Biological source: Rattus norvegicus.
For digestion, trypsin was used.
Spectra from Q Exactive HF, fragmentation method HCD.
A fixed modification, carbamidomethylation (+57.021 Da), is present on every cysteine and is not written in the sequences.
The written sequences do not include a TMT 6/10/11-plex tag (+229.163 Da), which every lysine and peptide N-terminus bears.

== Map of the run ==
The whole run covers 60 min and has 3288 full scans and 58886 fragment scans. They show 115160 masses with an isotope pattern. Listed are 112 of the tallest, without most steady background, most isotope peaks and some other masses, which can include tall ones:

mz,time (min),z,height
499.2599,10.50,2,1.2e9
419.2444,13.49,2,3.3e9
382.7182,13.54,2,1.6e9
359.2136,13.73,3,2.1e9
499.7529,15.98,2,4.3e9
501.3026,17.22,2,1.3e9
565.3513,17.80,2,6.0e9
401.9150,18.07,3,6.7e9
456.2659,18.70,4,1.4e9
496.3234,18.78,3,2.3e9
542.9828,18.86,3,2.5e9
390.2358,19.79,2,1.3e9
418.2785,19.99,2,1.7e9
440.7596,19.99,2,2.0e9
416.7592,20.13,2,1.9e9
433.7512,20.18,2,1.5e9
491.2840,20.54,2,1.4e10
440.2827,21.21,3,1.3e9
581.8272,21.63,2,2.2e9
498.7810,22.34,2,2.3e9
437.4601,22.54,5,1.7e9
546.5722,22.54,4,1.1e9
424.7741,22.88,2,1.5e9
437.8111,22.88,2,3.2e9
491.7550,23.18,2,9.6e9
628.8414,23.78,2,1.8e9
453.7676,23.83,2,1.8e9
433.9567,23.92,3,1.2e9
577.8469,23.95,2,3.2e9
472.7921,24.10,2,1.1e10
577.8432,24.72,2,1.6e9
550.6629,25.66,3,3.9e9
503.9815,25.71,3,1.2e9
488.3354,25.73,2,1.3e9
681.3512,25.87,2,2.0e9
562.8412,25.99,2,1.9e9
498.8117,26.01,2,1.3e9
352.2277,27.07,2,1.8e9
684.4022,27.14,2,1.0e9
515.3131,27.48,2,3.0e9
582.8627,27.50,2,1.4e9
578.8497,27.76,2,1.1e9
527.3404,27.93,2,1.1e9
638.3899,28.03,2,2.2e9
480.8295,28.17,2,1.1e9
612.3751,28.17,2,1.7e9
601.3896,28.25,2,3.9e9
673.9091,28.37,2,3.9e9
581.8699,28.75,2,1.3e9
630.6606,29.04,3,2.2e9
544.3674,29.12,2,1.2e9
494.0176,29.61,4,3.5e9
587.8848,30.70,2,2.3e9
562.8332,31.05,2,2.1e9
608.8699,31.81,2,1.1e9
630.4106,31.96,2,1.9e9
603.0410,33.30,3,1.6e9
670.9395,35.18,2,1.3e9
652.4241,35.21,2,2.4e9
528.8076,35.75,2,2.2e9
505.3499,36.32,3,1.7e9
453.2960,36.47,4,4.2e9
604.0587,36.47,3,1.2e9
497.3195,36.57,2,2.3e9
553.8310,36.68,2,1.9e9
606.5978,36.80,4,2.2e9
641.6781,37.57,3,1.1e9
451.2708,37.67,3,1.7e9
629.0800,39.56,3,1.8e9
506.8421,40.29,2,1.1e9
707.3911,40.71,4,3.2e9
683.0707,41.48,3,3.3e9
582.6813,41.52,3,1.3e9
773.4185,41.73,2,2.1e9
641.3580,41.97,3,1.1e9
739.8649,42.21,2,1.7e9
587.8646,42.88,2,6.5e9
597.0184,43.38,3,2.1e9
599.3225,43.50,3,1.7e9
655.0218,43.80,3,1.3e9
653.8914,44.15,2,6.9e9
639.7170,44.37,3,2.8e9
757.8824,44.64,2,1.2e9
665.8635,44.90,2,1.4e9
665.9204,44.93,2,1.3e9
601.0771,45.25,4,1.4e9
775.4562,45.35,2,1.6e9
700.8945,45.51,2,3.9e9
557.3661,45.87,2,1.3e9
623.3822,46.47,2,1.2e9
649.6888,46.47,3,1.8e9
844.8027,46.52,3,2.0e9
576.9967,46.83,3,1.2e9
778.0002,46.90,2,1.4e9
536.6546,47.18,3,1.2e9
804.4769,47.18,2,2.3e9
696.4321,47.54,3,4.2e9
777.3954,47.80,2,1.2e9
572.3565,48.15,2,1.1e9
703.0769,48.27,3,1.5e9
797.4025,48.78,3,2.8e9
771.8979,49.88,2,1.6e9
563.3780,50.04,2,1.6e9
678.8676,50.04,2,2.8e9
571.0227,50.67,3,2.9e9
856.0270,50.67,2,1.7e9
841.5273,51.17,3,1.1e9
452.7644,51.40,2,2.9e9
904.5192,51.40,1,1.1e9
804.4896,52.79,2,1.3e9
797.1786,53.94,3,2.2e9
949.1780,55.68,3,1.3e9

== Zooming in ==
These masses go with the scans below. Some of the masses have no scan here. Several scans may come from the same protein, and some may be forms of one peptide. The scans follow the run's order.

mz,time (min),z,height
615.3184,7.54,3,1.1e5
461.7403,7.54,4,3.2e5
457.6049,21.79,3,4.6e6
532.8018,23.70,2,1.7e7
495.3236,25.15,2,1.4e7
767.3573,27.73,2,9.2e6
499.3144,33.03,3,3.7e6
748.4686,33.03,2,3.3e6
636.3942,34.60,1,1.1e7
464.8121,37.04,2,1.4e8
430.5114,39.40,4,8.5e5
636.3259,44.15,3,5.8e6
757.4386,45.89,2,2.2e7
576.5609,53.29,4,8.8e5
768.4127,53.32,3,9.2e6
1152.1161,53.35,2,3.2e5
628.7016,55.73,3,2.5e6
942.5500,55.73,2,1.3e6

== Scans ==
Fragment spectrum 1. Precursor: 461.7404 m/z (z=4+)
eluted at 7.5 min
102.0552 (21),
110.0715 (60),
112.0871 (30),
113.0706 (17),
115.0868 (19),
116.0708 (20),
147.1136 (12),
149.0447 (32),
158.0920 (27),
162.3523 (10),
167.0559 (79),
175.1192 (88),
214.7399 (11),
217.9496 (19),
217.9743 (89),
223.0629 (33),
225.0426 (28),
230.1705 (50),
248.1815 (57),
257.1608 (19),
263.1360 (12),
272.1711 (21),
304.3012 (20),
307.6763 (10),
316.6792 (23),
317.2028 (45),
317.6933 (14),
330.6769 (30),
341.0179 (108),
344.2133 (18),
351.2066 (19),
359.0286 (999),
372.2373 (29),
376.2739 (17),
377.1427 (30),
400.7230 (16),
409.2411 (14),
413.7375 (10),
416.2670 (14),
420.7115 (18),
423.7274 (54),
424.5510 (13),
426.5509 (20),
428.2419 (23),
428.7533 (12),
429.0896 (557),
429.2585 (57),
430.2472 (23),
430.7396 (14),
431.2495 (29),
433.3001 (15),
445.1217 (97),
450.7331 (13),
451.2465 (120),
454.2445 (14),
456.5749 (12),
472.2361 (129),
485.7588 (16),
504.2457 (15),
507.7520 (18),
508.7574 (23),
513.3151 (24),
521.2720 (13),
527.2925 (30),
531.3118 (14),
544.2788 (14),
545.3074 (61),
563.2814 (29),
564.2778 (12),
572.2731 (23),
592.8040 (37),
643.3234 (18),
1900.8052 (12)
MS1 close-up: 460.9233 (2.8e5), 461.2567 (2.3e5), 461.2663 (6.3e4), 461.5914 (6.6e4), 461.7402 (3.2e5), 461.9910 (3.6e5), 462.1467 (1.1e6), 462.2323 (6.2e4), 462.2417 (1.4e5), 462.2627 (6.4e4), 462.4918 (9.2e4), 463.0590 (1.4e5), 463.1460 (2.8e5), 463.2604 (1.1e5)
Plausible peptides:
1. NCRPAN(deam)AERPTTAR (99%)
Fragment matches:
102.06	Imm-E
112.09	Imm-R-NH3
158.09	y1-NH3
175.12	y1
230.17	cleaved tag
330.68	b3 2+
344.21	b1
351.21	y6 2+
430.25	y4-H2O
451.25	y8 2+
472.24	b6 2+
504.25	b2
507.75	b7 2+
508.76	y9 2+
527.29	y5-H2O
544.28	y10 2+
545.31	y5
572.27	b8 2+
592.80	y11 2+
643.32	b3-NH3

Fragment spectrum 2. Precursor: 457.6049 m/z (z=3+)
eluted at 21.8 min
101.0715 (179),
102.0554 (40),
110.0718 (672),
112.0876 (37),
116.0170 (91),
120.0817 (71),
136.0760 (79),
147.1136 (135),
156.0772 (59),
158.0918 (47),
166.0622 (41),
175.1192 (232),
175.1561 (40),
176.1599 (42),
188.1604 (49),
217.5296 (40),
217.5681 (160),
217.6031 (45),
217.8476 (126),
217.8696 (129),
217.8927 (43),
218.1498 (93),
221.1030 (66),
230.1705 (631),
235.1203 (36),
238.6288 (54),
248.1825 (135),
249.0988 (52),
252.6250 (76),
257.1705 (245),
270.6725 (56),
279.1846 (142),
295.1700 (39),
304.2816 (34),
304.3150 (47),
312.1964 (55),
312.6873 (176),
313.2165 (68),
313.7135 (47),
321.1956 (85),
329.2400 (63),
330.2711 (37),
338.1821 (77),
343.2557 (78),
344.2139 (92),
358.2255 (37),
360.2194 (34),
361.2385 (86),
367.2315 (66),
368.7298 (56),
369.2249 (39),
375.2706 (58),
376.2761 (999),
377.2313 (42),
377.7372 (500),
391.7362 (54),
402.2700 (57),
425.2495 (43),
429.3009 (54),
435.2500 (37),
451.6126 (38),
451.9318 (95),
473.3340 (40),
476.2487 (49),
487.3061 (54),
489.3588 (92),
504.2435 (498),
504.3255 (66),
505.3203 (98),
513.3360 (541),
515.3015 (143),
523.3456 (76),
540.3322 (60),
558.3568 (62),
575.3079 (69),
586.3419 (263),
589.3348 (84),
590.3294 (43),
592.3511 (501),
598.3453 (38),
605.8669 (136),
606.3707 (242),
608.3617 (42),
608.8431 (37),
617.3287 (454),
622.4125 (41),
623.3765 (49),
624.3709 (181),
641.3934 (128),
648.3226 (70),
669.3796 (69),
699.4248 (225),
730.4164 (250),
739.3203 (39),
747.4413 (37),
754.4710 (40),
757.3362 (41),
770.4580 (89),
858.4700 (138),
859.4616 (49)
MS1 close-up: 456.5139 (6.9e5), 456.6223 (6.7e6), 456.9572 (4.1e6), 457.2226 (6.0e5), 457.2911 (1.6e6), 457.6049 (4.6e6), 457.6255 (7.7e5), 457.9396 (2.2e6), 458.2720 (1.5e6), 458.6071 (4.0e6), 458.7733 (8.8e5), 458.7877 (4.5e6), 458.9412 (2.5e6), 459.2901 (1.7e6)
Plausible peptides:
1. NCLLQHK (99%)
Fragment matches:
101.07	Imm-Q
110.07	Imm-H
230.17	cleaved tag
257.17	y2 2+
312.69	y3-NH3 2+
321.20	y3 2+
344.21	b1
369.22	y4-NH3 2+
376.28	y1
377.74	y4 2+
451.93	precursor-NH3 3+
476.25	a2
504.24	b2
513.34	y2
589.33	a3
617.33	b3
624.37	y3-NH3
641.39	y3
730.42	b4
754.47	y4
858.47	b5

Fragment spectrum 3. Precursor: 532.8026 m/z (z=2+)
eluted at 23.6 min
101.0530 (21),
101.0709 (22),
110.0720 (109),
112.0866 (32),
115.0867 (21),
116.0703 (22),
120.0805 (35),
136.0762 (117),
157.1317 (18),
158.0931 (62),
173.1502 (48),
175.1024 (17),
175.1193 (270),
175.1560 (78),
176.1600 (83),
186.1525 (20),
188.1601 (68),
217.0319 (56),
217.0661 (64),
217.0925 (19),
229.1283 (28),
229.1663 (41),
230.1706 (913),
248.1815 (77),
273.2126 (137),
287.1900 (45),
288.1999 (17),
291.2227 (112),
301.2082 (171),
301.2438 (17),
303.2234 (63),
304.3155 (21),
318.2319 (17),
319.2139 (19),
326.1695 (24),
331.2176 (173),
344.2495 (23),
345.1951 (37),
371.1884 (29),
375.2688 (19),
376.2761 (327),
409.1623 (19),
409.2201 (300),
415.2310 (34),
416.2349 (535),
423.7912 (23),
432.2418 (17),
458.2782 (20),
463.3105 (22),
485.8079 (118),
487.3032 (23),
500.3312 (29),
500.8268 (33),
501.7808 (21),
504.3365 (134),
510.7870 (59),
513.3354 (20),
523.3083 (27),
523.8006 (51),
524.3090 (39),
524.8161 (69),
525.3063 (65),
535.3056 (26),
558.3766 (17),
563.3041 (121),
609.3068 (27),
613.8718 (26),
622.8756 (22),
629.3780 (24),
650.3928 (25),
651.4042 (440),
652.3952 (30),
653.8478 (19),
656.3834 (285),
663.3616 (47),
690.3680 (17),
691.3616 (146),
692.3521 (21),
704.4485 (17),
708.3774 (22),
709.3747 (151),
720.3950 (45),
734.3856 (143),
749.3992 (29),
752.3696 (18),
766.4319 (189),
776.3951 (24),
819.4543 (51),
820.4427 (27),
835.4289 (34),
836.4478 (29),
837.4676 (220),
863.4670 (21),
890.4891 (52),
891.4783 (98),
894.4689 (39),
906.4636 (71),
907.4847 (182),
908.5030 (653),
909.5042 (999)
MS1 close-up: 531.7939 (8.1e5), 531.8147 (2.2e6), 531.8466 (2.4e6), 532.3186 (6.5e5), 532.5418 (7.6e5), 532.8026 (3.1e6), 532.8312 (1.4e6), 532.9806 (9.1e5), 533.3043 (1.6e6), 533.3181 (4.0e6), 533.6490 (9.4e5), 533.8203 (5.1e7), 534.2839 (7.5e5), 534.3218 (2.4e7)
Plausible peptides: unidentified

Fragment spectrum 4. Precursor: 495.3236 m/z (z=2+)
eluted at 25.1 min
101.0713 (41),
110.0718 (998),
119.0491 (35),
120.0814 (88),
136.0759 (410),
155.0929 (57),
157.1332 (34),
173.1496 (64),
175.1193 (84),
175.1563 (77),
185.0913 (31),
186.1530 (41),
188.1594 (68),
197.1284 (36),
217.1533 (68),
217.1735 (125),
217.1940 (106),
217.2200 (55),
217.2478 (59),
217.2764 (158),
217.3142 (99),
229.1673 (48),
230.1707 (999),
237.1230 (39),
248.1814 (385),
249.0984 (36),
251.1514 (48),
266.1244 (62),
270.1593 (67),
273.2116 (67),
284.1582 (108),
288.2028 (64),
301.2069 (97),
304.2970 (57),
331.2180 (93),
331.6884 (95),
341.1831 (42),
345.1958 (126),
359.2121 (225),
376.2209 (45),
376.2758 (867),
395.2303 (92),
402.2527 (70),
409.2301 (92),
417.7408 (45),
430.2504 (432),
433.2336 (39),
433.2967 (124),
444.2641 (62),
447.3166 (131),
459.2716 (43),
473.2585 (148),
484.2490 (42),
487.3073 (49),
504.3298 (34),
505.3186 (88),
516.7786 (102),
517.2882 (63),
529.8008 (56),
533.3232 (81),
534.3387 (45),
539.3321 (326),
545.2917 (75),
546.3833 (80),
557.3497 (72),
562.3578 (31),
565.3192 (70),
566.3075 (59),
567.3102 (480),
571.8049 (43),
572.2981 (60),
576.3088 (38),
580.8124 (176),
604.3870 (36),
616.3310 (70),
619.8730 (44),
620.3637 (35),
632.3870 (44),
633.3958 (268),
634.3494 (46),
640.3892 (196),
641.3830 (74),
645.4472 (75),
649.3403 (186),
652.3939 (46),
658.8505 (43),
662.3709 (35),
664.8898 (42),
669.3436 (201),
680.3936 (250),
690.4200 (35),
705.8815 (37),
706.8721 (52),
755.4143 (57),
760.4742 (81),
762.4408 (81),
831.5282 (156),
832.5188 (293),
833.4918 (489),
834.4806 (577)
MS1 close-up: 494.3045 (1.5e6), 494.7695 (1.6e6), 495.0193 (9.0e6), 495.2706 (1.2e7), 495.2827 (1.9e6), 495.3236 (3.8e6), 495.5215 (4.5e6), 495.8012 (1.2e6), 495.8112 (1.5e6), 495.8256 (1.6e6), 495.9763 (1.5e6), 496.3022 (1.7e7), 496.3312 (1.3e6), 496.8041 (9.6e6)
Plausible peptides: no confident match

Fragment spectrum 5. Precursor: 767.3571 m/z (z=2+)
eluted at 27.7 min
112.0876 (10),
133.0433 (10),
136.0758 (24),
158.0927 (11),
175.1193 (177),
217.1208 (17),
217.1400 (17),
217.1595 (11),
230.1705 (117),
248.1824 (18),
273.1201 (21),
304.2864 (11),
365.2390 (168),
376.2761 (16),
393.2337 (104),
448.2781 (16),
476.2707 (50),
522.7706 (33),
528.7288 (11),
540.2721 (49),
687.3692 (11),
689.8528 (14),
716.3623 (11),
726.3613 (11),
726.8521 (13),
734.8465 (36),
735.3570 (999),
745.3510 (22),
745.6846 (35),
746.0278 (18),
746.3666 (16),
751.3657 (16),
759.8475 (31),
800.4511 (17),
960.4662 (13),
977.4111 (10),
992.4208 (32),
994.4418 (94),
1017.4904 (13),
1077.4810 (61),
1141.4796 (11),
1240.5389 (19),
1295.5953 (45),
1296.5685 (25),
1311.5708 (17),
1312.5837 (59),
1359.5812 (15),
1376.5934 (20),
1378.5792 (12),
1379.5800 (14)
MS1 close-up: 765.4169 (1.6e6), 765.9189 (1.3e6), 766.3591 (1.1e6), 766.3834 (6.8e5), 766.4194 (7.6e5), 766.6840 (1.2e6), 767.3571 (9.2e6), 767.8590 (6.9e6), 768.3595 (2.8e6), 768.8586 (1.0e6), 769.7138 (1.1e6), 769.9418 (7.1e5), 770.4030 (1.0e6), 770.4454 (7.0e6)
Plausible peptides:
1. YM(ox)PGGLCGYDR (90%)
Fragment matches:
112.09	Imm-R-NH3
133.04	Imm-C(cam)
136.08	Imm-Y
158.09	y1-NH3
175.12	y1
230.17	cleaved tag
273.12	y2-NH3
365.24	a1
393.23	b1
476.27	b2-CH4SO
540.27	b2
687.37	b5-CH4SO
735.36	precursor-CH4SO 2+
751.37	b5
800.45	b6-CH4SO
977.41	y9-NH3
994.44	y9
1077.48	y10-CH4SO
1141.48	y10
1295.60	b10-CH4SO
1359.58	b10

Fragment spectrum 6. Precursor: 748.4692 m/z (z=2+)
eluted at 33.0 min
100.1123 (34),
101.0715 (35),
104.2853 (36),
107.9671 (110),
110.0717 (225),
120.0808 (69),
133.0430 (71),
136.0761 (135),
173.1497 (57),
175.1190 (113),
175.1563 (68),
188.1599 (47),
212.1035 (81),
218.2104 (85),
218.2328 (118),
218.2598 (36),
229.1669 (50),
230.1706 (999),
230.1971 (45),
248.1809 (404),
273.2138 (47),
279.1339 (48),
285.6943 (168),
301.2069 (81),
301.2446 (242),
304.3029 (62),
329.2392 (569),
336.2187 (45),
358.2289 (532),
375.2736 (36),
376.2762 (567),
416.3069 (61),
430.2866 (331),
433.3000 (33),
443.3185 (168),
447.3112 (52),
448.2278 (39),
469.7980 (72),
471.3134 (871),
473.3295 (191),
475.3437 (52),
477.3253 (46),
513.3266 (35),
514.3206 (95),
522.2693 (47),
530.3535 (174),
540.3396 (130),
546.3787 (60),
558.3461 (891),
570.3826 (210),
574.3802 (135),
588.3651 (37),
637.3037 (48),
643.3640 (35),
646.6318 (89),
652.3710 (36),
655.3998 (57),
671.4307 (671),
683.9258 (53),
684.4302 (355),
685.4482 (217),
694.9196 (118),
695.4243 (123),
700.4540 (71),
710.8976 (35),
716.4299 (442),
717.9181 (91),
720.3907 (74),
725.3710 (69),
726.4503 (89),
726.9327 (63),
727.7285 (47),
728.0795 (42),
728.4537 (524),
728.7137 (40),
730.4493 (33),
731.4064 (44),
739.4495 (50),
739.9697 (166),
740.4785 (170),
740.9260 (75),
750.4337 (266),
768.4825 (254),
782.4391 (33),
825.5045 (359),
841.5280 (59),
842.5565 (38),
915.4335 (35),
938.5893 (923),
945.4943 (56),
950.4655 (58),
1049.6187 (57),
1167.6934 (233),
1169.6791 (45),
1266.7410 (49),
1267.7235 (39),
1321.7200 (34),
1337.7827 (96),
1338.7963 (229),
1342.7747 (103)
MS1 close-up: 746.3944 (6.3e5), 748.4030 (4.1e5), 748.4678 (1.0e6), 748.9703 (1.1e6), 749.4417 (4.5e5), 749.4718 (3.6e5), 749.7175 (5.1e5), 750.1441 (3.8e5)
Plausible peptides:
1. VTQPLGPPTK (99%)
Fragment matches:
101.07	Imm-Q
230.17	cleaved tag
301.24	a1
329.24	b1
376.28	y1
430.29	b2
469.80	y7 2+
477.33	y2
530.35	a3
540.34	b3-H2O
558.35	b3
574.38	y3
655.40	b4
671.43	y4
728.45	y5
768.48	b5
825.50	b6
841.53	y6
938.59	y7
1049.62	y8-NH3
1167.69	y9

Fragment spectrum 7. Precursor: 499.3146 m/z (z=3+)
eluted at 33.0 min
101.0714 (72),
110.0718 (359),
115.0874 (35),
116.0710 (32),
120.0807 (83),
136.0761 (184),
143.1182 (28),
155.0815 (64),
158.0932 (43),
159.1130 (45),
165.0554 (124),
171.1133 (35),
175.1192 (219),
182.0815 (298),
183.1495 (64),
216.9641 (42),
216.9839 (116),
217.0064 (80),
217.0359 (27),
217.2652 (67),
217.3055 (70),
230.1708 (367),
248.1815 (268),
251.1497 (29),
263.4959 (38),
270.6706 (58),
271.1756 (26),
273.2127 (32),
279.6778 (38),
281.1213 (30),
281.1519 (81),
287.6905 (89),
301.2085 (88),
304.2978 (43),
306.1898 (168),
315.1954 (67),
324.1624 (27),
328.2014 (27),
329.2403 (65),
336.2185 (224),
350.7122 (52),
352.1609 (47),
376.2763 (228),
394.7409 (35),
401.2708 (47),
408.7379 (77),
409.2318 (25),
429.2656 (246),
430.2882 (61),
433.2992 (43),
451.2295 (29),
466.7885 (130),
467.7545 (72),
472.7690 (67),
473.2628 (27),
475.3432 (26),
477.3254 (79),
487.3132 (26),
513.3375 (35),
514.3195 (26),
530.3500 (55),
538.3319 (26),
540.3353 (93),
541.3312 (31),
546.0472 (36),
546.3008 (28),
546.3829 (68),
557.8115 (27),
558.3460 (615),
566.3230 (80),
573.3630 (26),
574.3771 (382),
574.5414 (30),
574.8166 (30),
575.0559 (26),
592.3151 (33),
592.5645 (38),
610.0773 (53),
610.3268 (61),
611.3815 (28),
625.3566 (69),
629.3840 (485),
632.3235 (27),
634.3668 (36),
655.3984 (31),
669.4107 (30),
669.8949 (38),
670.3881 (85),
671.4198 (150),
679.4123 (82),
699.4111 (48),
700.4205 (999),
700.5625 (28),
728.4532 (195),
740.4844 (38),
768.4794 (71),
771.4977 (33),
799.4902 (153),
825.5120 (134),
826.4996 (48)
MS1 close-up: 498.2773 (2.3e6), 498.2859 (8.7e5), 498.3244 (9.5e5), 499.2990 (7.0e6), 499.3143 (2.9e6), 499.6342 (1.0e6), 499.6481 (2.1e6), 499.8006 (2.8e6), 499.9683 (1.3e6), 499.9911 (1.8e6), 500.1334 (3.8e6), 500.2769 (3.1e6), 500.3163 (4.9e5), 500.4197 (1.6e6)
Same neutral mass as scan 6, in a different charge state and at about the same time. The peaks in common include that scan's b4, b5, b6, y1, y2, y3, y4 and y5.
Plausible peptides:
1. VTQPLGPPTK (99%)
Fragment matches:
101.07	Imm-Q
230.17	cleaved tag
287.69	y3 2+
329.24	b1
336.22	y4 2+
376.28	y1
430.29	b2
477.33	y2
530.35	a3
540.34	b3-H2O
558.35	b3
574.38	y3
655.40	b4
671.42	y4
728.45	y5
740.48	a5
768.48	b5
825.51	b6

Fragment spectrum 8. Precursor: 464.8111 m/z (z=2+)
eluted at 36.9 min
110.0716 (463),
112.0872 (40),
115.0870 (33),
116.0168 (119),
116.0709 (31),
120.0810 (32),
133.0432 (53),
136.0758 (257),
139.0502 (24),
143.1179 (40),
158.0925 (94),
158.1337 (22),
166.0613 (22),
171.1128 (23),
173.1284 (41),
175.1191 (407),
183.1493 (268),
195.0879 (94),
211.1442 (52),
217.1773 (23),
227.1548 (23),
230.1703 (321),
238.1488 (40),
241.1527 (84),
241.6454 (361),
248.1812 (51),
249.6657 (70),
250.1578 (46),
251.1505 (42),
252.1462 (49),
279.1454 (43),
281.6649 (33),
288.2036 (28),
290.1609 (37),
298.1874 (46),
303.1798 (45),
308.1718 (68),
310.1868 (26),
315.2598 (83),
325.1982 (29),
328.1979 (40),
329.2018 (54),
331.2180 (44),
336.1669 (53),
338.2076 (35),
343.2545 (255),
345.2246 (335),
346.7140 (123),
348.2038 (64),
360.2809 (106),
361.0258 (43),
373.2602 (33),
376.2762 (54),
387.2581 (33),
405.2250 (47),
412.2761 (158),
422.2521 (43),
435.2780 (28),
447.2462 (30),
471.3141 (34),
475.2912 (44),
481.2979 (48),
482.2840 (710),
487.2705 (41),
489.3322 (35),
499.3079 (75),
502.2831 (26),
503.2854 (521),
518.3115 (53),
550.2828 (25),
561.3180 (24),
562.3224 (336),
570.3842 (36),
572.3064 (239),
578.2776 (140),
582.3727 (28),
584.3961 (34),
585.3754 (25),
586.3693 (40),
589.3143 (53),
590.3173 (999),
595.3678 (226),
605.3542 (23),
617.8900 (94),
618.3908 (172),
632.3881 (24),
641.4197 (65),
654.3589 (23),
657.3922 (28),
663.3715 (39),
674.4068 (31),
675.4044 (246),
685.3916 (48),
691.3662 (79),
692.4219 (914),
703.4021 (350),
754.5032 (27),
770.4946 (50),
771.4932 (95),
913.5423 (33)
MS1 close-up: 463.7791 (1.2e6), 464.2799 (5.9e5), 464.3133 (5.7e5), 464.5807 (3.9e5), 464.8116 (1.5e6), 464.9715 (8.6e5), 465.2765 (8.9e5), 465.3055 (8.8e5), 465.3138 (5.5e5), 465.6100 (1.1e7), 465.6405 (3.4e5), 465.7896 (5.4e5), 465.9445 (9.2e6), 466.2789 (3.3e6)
Plausible peptides:
1. LAGLGLR (60%)
Fragment matches:
112.09	Imm-R-NH3
158.09	y1-NH3
175.12	y1
230.17	cleaved tag
288.20	y2
315.26	a1
328.20	y3-NH3
343.25	b1
345.22	y3
471.31	b3
584.40	b4
586.37	y6
641.42	b5
754.50	b6
Likely interfering peptide: LCSIPIHGIR (3+), giving y4 482.28, b2 503.29, b3 590.32, y5 595.37, y6 692.42, b4 703.40, b6 913.54

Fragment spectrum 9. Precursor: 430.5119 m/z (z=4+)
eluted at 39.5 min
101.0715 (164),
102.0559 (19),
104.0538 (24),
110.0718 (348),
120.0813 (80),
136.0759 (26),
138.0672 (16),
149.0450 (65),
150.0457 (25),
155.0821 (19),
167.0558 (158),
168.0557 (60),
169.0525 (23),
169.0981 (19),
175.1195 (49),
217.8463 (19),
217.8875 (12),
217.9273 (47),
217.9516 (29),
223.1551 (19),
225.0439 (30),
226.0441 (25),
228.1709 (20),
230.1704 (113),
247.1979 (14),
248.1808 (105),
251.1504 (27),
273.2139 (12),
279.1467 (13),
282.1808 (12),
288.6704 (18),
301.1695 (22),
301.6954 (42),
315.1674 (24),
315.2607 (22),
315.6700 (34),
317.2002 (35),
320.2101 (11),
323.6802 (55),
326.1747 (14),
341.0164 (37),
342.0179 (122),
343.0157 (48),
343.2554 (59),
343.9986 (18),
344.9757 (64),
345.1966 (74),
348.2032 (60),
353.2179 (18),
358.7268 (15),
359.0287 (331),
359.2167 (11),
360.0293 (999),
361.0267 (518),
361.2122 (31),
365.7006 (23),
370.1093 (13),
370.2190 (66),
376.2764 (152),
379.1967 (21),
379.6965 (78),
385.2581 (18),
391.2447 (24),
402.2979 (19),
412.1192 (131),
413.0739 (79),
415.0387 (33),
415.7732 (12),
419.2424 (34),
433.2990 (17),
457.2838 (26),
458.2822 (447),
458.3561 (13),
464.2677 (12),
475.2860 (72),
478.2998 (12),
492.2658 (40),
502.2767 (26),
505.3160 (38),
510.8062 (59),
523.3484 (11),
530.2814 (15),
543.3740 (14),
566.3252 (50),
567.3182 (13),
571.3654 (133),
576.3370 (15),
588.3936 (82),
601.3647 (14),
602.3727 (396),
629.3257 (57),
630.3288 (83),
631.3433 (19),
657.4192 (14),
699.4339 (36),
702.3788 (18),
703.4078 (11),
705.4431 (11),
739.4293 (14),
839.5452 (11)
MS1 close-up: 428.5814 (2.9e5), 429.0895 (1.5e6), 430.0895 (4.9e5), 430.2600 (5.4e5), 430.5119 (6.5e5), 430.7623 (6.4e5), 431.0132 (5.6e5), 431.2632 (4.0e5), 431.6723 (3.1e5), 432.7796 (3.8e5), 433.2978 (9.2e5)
Plausible peptides:
1. LDIQAPLHPEK (99%)
Fragment matches:
101.07	Imm-Q
102.06	Imm-E
110.07	Imm-H
230.17	cleaved tag
282.18	internal APL
315.26	a1
343.26	b1
348.20	internal PLH
361.21	y4-H2O 2+
370.22	y4 2+
376.28	y1
419.24	internal APLH
458.28	b2
475.29	y6 2+
505.32	y2
510.81	y7 2+
543.37	a3
566.33	y8-NH3 2+
571.37	b3
602.37	y3
739.43	y4

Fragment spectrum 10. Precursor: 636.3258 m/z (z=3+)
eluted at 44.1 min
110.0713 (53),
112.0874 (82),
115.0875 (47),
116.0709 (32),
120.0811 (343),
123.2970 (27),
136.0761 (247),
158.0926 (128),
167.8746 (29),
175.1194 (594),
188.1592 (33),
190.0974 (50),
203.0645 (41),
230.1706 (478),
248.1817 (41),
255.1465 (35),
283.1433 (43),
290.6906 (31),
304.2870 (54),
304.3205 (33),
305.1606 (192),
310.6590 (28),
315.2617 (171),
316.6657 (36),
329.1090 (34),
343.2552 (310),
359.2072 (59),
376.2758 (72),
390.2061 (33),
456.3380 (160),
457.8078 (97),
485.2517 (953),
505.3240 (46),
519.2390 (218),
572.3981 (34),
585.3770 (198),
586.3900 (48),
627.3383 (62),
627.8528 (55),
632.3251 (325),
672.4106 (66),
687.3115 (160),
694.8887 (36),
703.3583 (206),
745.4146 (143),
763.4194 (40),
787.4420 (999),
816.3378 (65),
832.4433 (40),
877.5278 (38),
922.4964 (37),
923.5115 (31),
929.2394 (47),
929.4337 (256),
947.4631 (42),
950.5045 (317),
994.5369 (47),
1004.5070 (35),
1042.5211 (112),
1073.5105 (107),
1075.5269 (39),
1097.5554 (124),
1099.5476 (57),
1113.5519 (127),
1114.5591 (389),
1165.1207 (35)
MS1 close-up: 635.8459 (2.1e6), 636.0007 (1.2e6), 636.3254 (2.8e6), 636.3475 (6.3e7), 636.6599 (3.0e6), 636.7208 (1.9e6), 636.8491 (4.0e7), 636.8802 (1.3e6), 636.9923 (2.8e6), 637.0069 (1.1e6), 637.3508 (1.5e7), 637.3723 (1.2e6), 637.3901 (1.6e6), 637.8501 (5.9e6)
Plausible peptides:
1. CELLSDGSLAICSPR (99%)
Fragment matches:
112.09	Imm-R-NH3
158.09	y1-NH3
175.12	y1
230.17	cleaved tag
255.15	y2-NH3
316.67	y5 2+
359.21	y3
390.21	b1
519.24	b2
632.33	b3
703.36	y6
745.41	b4
832.44	b5
947.46	b6
1004.51	b7
1073.51	b8-H2O
1075.53	y10
Likely interfering peptide: LLESDYFR (2+), giving b2 456.34, y3 485.25, b4 672.41, y5 687.31, b5 787.44, y7 929.43, b6 950.50

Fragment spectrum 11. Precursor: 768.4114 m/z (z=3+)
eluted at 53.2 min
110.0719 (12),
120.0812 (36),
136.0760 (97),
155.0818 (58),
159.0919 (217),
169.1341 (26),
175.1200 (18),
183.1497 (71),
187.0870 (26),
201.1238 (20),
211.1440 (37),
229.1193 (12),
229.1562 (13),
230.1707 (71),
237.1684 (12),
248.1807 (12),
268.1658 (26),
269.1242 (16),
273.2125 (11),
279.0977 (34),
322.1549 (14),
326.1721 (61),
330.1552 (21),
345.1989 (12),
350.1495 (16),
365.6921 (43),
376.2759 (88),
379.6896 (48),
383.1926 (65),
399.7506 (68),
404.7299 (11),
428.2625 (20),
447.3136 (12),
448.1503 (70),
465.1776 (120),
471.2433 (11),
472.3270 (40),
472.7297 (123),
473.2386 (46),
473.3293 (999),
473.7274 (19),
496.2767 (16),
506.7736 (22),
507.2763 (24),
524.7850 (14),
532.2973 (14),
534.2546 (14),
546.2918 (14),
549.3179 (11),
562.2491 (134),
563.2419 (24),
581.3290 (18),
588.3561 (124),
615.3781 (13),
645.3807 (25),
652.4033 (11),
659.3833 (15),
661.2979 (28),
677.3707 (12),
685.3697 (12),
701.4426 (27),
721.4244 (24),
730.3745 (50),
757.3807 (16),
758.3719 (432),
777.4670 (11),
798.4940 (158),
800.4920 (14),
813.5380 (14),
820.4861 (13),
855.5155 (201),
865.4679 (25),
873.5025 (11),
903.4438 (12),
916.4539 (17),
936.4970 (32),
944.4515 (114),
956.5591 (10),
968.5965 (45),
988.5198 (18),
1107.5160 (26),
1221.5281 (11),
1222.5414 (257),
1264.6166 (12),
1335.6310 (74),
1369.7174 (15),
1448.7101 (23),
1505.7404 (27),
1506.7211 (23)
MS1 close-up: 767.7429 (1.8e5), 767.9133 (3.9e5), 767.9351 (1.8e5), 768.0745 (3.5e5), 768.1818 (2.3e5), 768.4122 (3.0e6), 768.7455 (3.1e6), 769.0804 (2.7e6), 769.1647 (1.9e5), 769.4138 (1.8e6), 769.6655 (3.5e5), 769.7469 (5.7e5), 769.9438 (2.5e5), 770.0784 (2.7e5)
Plausible peptides:
1. DGCPVWYDIIGPLDPK (99%)
Fragment matches:
136.08	Imm-Y
155.08	internal GP
159.09	Imm-W
183.15	internal PL-CO
201.12	internal DI-CO
211.14	internal PL
229.12	internal DI
230.17	cleaved tag
237.17	y2 2+
268.17	internal IGP
279.10	internal YD
322.15	internal WY-CO
326.17	internal PLD
345.20	b1
350.15	internal WY
376.28	y1
383.19	internal GPLD
399.75	y5 2+
428.26	y6 2+
465.18	internal WYD
473.33	y2
534.25	a3
562.25	b3
581.33	y13 3+
588.36	y3
661.30	internal PVWYD
701.44	y4
730.37	a5
758.37	b5
798.49	y5
855.52	y6
916.45	a6
944.45	b6
968.60	y7
1107.52	b7
1222.54	b8
1335.63	b9
1448.71	b10
1505.74	b11

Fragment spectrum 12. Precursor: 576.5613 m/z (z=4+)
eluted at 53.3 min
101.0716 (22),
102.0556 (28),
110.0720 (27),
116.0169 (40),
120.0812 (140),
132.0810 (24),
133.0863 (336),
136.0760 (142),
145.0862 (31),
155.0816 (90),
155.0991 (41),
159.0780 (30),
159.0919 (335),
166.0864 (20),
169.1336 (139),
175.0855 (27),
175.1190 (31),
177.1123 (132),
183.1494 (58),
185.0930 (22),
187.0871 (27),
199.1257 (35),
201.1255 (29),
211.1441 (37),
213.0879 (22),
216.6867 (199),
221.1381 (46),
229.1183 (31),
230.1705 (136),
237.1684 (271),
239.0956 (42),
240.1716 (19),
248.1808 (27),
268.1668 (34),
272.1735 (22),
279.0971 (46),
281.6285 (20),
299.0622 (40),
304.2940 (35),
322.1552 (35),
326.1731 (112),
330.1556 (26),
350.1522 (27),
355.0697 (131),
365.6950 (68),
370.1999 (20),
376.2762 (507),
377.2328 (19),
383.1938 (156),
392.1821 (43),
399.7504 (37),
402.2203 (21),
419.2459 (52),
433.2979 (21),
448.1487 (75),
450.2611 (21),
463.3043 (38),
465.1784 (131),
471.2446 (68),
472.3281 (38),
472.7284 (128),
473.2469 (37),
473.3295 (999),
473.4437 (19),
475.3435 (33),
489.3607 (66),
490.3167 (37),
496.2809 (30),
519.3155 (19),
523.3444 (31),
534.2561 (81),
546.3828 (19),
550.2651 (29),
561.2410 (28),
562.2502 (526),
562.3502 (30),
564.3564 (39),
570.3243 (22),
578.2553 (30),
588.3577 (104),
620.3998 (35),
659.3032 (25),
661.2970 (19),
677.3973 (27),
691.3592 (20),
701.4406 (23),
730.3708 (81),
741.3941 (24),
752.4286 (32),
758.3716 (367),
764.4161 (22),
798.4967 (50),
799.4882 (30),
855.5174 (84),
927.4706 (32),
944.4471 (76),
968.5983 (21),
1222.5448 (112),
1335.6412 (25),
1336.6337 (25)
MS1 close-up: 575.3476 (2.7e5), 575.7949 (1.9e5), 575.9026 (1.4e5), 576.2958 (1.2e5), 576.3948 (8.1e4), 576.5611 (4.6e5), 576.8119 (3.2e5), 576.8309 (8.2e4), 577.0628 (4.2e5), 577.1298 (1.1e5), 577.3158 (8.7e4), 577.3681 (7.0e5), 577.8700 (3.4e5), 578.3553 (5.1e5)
The same neutral mass as scan 11, in a different charge state and at about the same time. The peaks in common include scan 11's y2, y2 2+, y3, y4, y5, y5 2+, y6 and y7.
Plausible peptides:
1. DGCPVWYDIIGPLDPK (99%)
Fragment matches:
136.08	Imm-Y
155.08	internal GP
159.09	Imm-W
183.15	internal PL-CO
185.09	internal DP-CO
201.13	internal DI-CO
211.14	internal PL
213.09	internal DP
229.12	internal DI
230.17	cleaved tag
237.17	y2 2+
268.17	internal IGP
279.10	internal YD
322.16	internal WY-CO
326.17	internal PLD
350.15	internal WY
376.28	y1
383.19	internal GPLD
392.18	internal YDI
399.75	y5 2+
402.22	b2
465.18	internal WYD
473.33	y2
534.26	a3
562.25	b3
588.36	y3
659.30	b4
661.30	internal PVWYD
701.44	y4
758.37	b5
798.50	y5
855.52	y6
944.45	b6
968.60	y7
1222.54	b8

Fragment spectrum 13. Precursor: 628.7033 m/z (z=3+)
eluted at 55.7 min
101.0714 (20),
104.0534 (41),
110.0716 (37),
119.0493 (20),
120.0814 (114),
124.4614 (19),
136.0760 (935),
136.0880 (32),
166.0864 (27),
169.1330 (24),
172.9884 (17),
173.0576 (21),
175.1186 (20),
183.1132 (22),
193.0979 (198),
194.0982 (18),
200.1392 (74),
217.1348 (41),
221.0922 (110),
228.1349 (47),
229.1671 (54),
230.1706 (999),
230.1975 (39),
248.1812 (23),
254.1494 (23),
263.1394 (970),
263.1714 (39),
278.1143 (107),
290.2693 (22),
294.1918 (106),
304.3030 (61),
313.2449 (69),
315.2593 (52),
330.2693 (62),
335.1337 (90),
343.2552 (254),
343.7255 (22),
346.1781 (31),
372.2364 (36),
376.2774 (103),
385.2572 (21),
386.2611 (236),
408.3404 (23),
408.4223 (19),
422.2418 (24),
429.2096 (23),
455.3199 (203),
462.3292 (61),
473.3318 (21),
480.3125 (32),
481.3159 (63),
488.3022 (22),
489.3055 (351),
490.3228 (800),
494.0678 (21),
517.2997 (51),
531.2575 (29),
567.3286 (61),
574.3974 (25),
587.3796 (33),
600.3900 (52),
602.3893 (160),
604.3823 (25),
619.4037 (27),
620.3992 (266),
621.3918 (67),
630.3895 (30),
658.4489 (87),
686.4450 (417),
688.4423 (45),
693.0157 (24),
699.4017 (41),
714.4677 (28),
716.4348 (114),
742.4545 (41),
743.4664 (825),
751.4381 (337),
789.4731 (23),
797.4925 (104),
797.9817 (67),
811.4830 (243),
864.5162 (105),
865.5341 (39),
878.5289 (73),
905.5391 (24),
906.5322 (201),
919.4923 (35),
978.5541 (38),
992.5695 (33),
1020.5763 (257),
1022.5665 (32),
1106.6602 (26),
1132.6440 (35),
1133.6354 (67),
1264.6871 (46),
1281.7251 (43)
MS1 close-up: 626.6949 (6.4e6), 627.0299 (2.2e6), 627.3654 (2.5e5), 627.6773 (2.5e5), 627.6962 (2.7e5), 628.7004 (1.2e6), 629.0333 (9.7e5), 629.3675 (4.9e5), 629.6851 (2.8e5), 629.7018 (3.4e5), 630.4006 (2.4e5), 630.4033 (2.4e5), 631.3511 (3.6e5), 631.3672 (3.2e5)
Plausible peptides:
1. LFPVGYNLMKPF (99%)
Fragment matches:
104.05	Imm-M
120.08	Imm-F
136.08	Imm-Y
166.09	y1
193.10	internal GY-CO
200.14	internal NL-CO
221.09	internal GY
228.13	internal NL
230.17	cleaved tag
254.15	internal PVG
263.14	y2
278.11	internal YN
315.26	a1
335.13	internal GYN
343.26	b1
455.32	internal KP
462.33	a2
489.31	internal MK
490.32	b2
531.26	internal PVGYN
587.38	b3
602.39	y3-H2O
620.40	y3
658.45	a4
686.45	b4
716.43	internal NLMK
743.47	b5
751.44	y4
811.48	b10 2+
864.52	y5
878.53	a6
906.53	b6
978.55	y6
1020.58	b7
1264.69	b9

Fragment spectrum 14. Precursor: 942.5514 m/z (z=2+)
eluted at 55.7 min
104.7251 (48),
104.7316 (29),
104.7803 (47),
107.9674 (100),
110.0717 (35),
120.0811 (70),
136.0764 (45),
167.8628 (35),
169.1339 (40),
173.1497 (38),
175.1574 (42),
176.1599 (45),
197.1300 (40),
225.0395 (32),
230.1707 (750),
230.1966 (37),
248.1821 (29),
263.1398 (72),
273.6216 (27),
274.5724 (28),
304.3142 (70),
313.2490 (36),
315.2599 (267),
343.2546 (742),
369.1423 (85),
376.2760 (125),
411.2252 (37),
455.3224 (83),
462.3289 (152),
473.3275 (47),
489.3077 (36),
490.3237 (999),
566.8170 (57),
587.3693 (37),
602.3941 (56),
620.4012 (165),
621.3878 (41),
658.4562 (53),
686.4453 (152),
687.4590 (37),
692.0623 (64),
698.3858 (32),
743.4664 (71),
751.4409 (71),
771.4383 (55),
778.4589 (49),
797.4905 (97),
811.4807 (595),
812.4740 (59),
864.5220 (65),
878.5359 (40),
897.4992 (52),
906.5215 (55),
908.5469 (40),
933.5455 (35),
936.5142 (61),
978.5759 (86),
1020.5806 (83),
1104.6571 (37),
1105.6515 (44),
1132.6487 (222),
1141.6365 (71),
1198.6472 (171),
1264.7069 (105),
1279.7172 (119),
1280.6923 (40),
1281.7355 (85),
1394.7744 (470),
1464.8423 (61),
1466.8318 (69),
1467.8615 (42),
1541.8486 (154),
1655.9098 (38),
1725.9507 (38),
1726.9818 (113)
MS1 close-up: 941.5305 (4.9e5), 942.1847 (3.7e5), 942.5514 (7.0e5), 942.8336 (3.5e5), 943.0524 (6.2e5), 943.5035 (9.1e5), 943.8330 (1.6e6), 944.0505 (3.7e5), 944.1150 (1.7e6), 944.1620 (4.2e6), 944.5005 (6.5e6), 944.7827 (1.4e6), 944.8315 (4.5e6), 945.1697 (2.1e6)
Same neutral mass as scan 13, in a different charge state and at about the same time. Shared peaks include scan 13's b7, b9, b10 2+, y2, y3, y4, y5 and y6.
Plausible peptides:
1. LFPVGYNLMKPF (99%)
Fragment matches:
120.08	Imm-F
136.08	Imm-Y
169.13	internal PV-CO
197.13	internal PV
230.17	cleaved tag
263.14	y2
315.26	a1
343.25	b1
455.32	internal KP
462.33	a2
489.31	internal MK
490.32	b2
587.37	b3
602.39	internal LMK
620.40	y3
686.45	b4
743.47	b5
751.44	y4
771.44	y11 2+
811.48	b10 2+
864.52	y5
878.54	a6
906.52	b6
933.55	precursor-H2O 2+
978.58	y6
1020.58	b7
1141.64	y7
1198.65	y8
1264.71	b9
1280.69	y9-NH3
1394.77	y10
1541.85	y11

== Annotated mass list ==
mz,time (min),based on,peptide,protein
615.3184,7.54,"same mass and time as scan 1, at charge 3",NCRPAN(deam)AERPTTAR,Utp18
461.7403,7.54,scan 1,NCRPAN(deam)AERPTTAR,Utp18
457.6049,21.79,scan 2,NCLLQHK,Apaf1
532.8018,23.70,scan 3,unlabelled,-
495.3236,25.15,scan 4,unlabelled,-
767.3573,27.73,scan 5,YM(ox)PGGLCGYDR,Sec14l3
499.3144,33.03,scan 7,VTQPLGPPTK,Nos1
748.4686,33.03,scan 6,VTQPLGPPTK,Nos1
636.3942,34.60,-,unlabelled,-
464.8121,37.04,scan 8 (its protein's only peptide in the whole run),LAGLGLR (uncertain),"Vasn, if the peptide is right (rests on one peptide)"
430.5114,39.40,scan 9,LDIQAPLHPEK,Clpb
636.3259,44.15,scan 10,CELLSDGSLAICSPR,Apeh
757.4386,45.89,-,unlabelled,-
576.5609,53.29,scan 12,DGCPVWYDIIGPLDPK,Sec14l3
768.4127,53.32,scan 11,DGCPVWYDIIGPLDPK,Sec14l3
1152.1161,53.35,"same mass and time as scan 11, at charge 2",DGCPVWYDIIGPLDPK,Sec14l3
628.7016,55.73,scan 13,LFPVGYNLMKPF,Sec14l3
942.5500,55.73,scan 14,LFPVGYNLMKPF,Sec14l3

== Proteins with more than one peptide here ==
- Scans 5, 11, 12, 13 and 14: 3 peptides of SEC14-like protein 3 (Sec14l3, Q9Z1J8). These scans cover residues 83-109 and 197-208 of its 400 residues.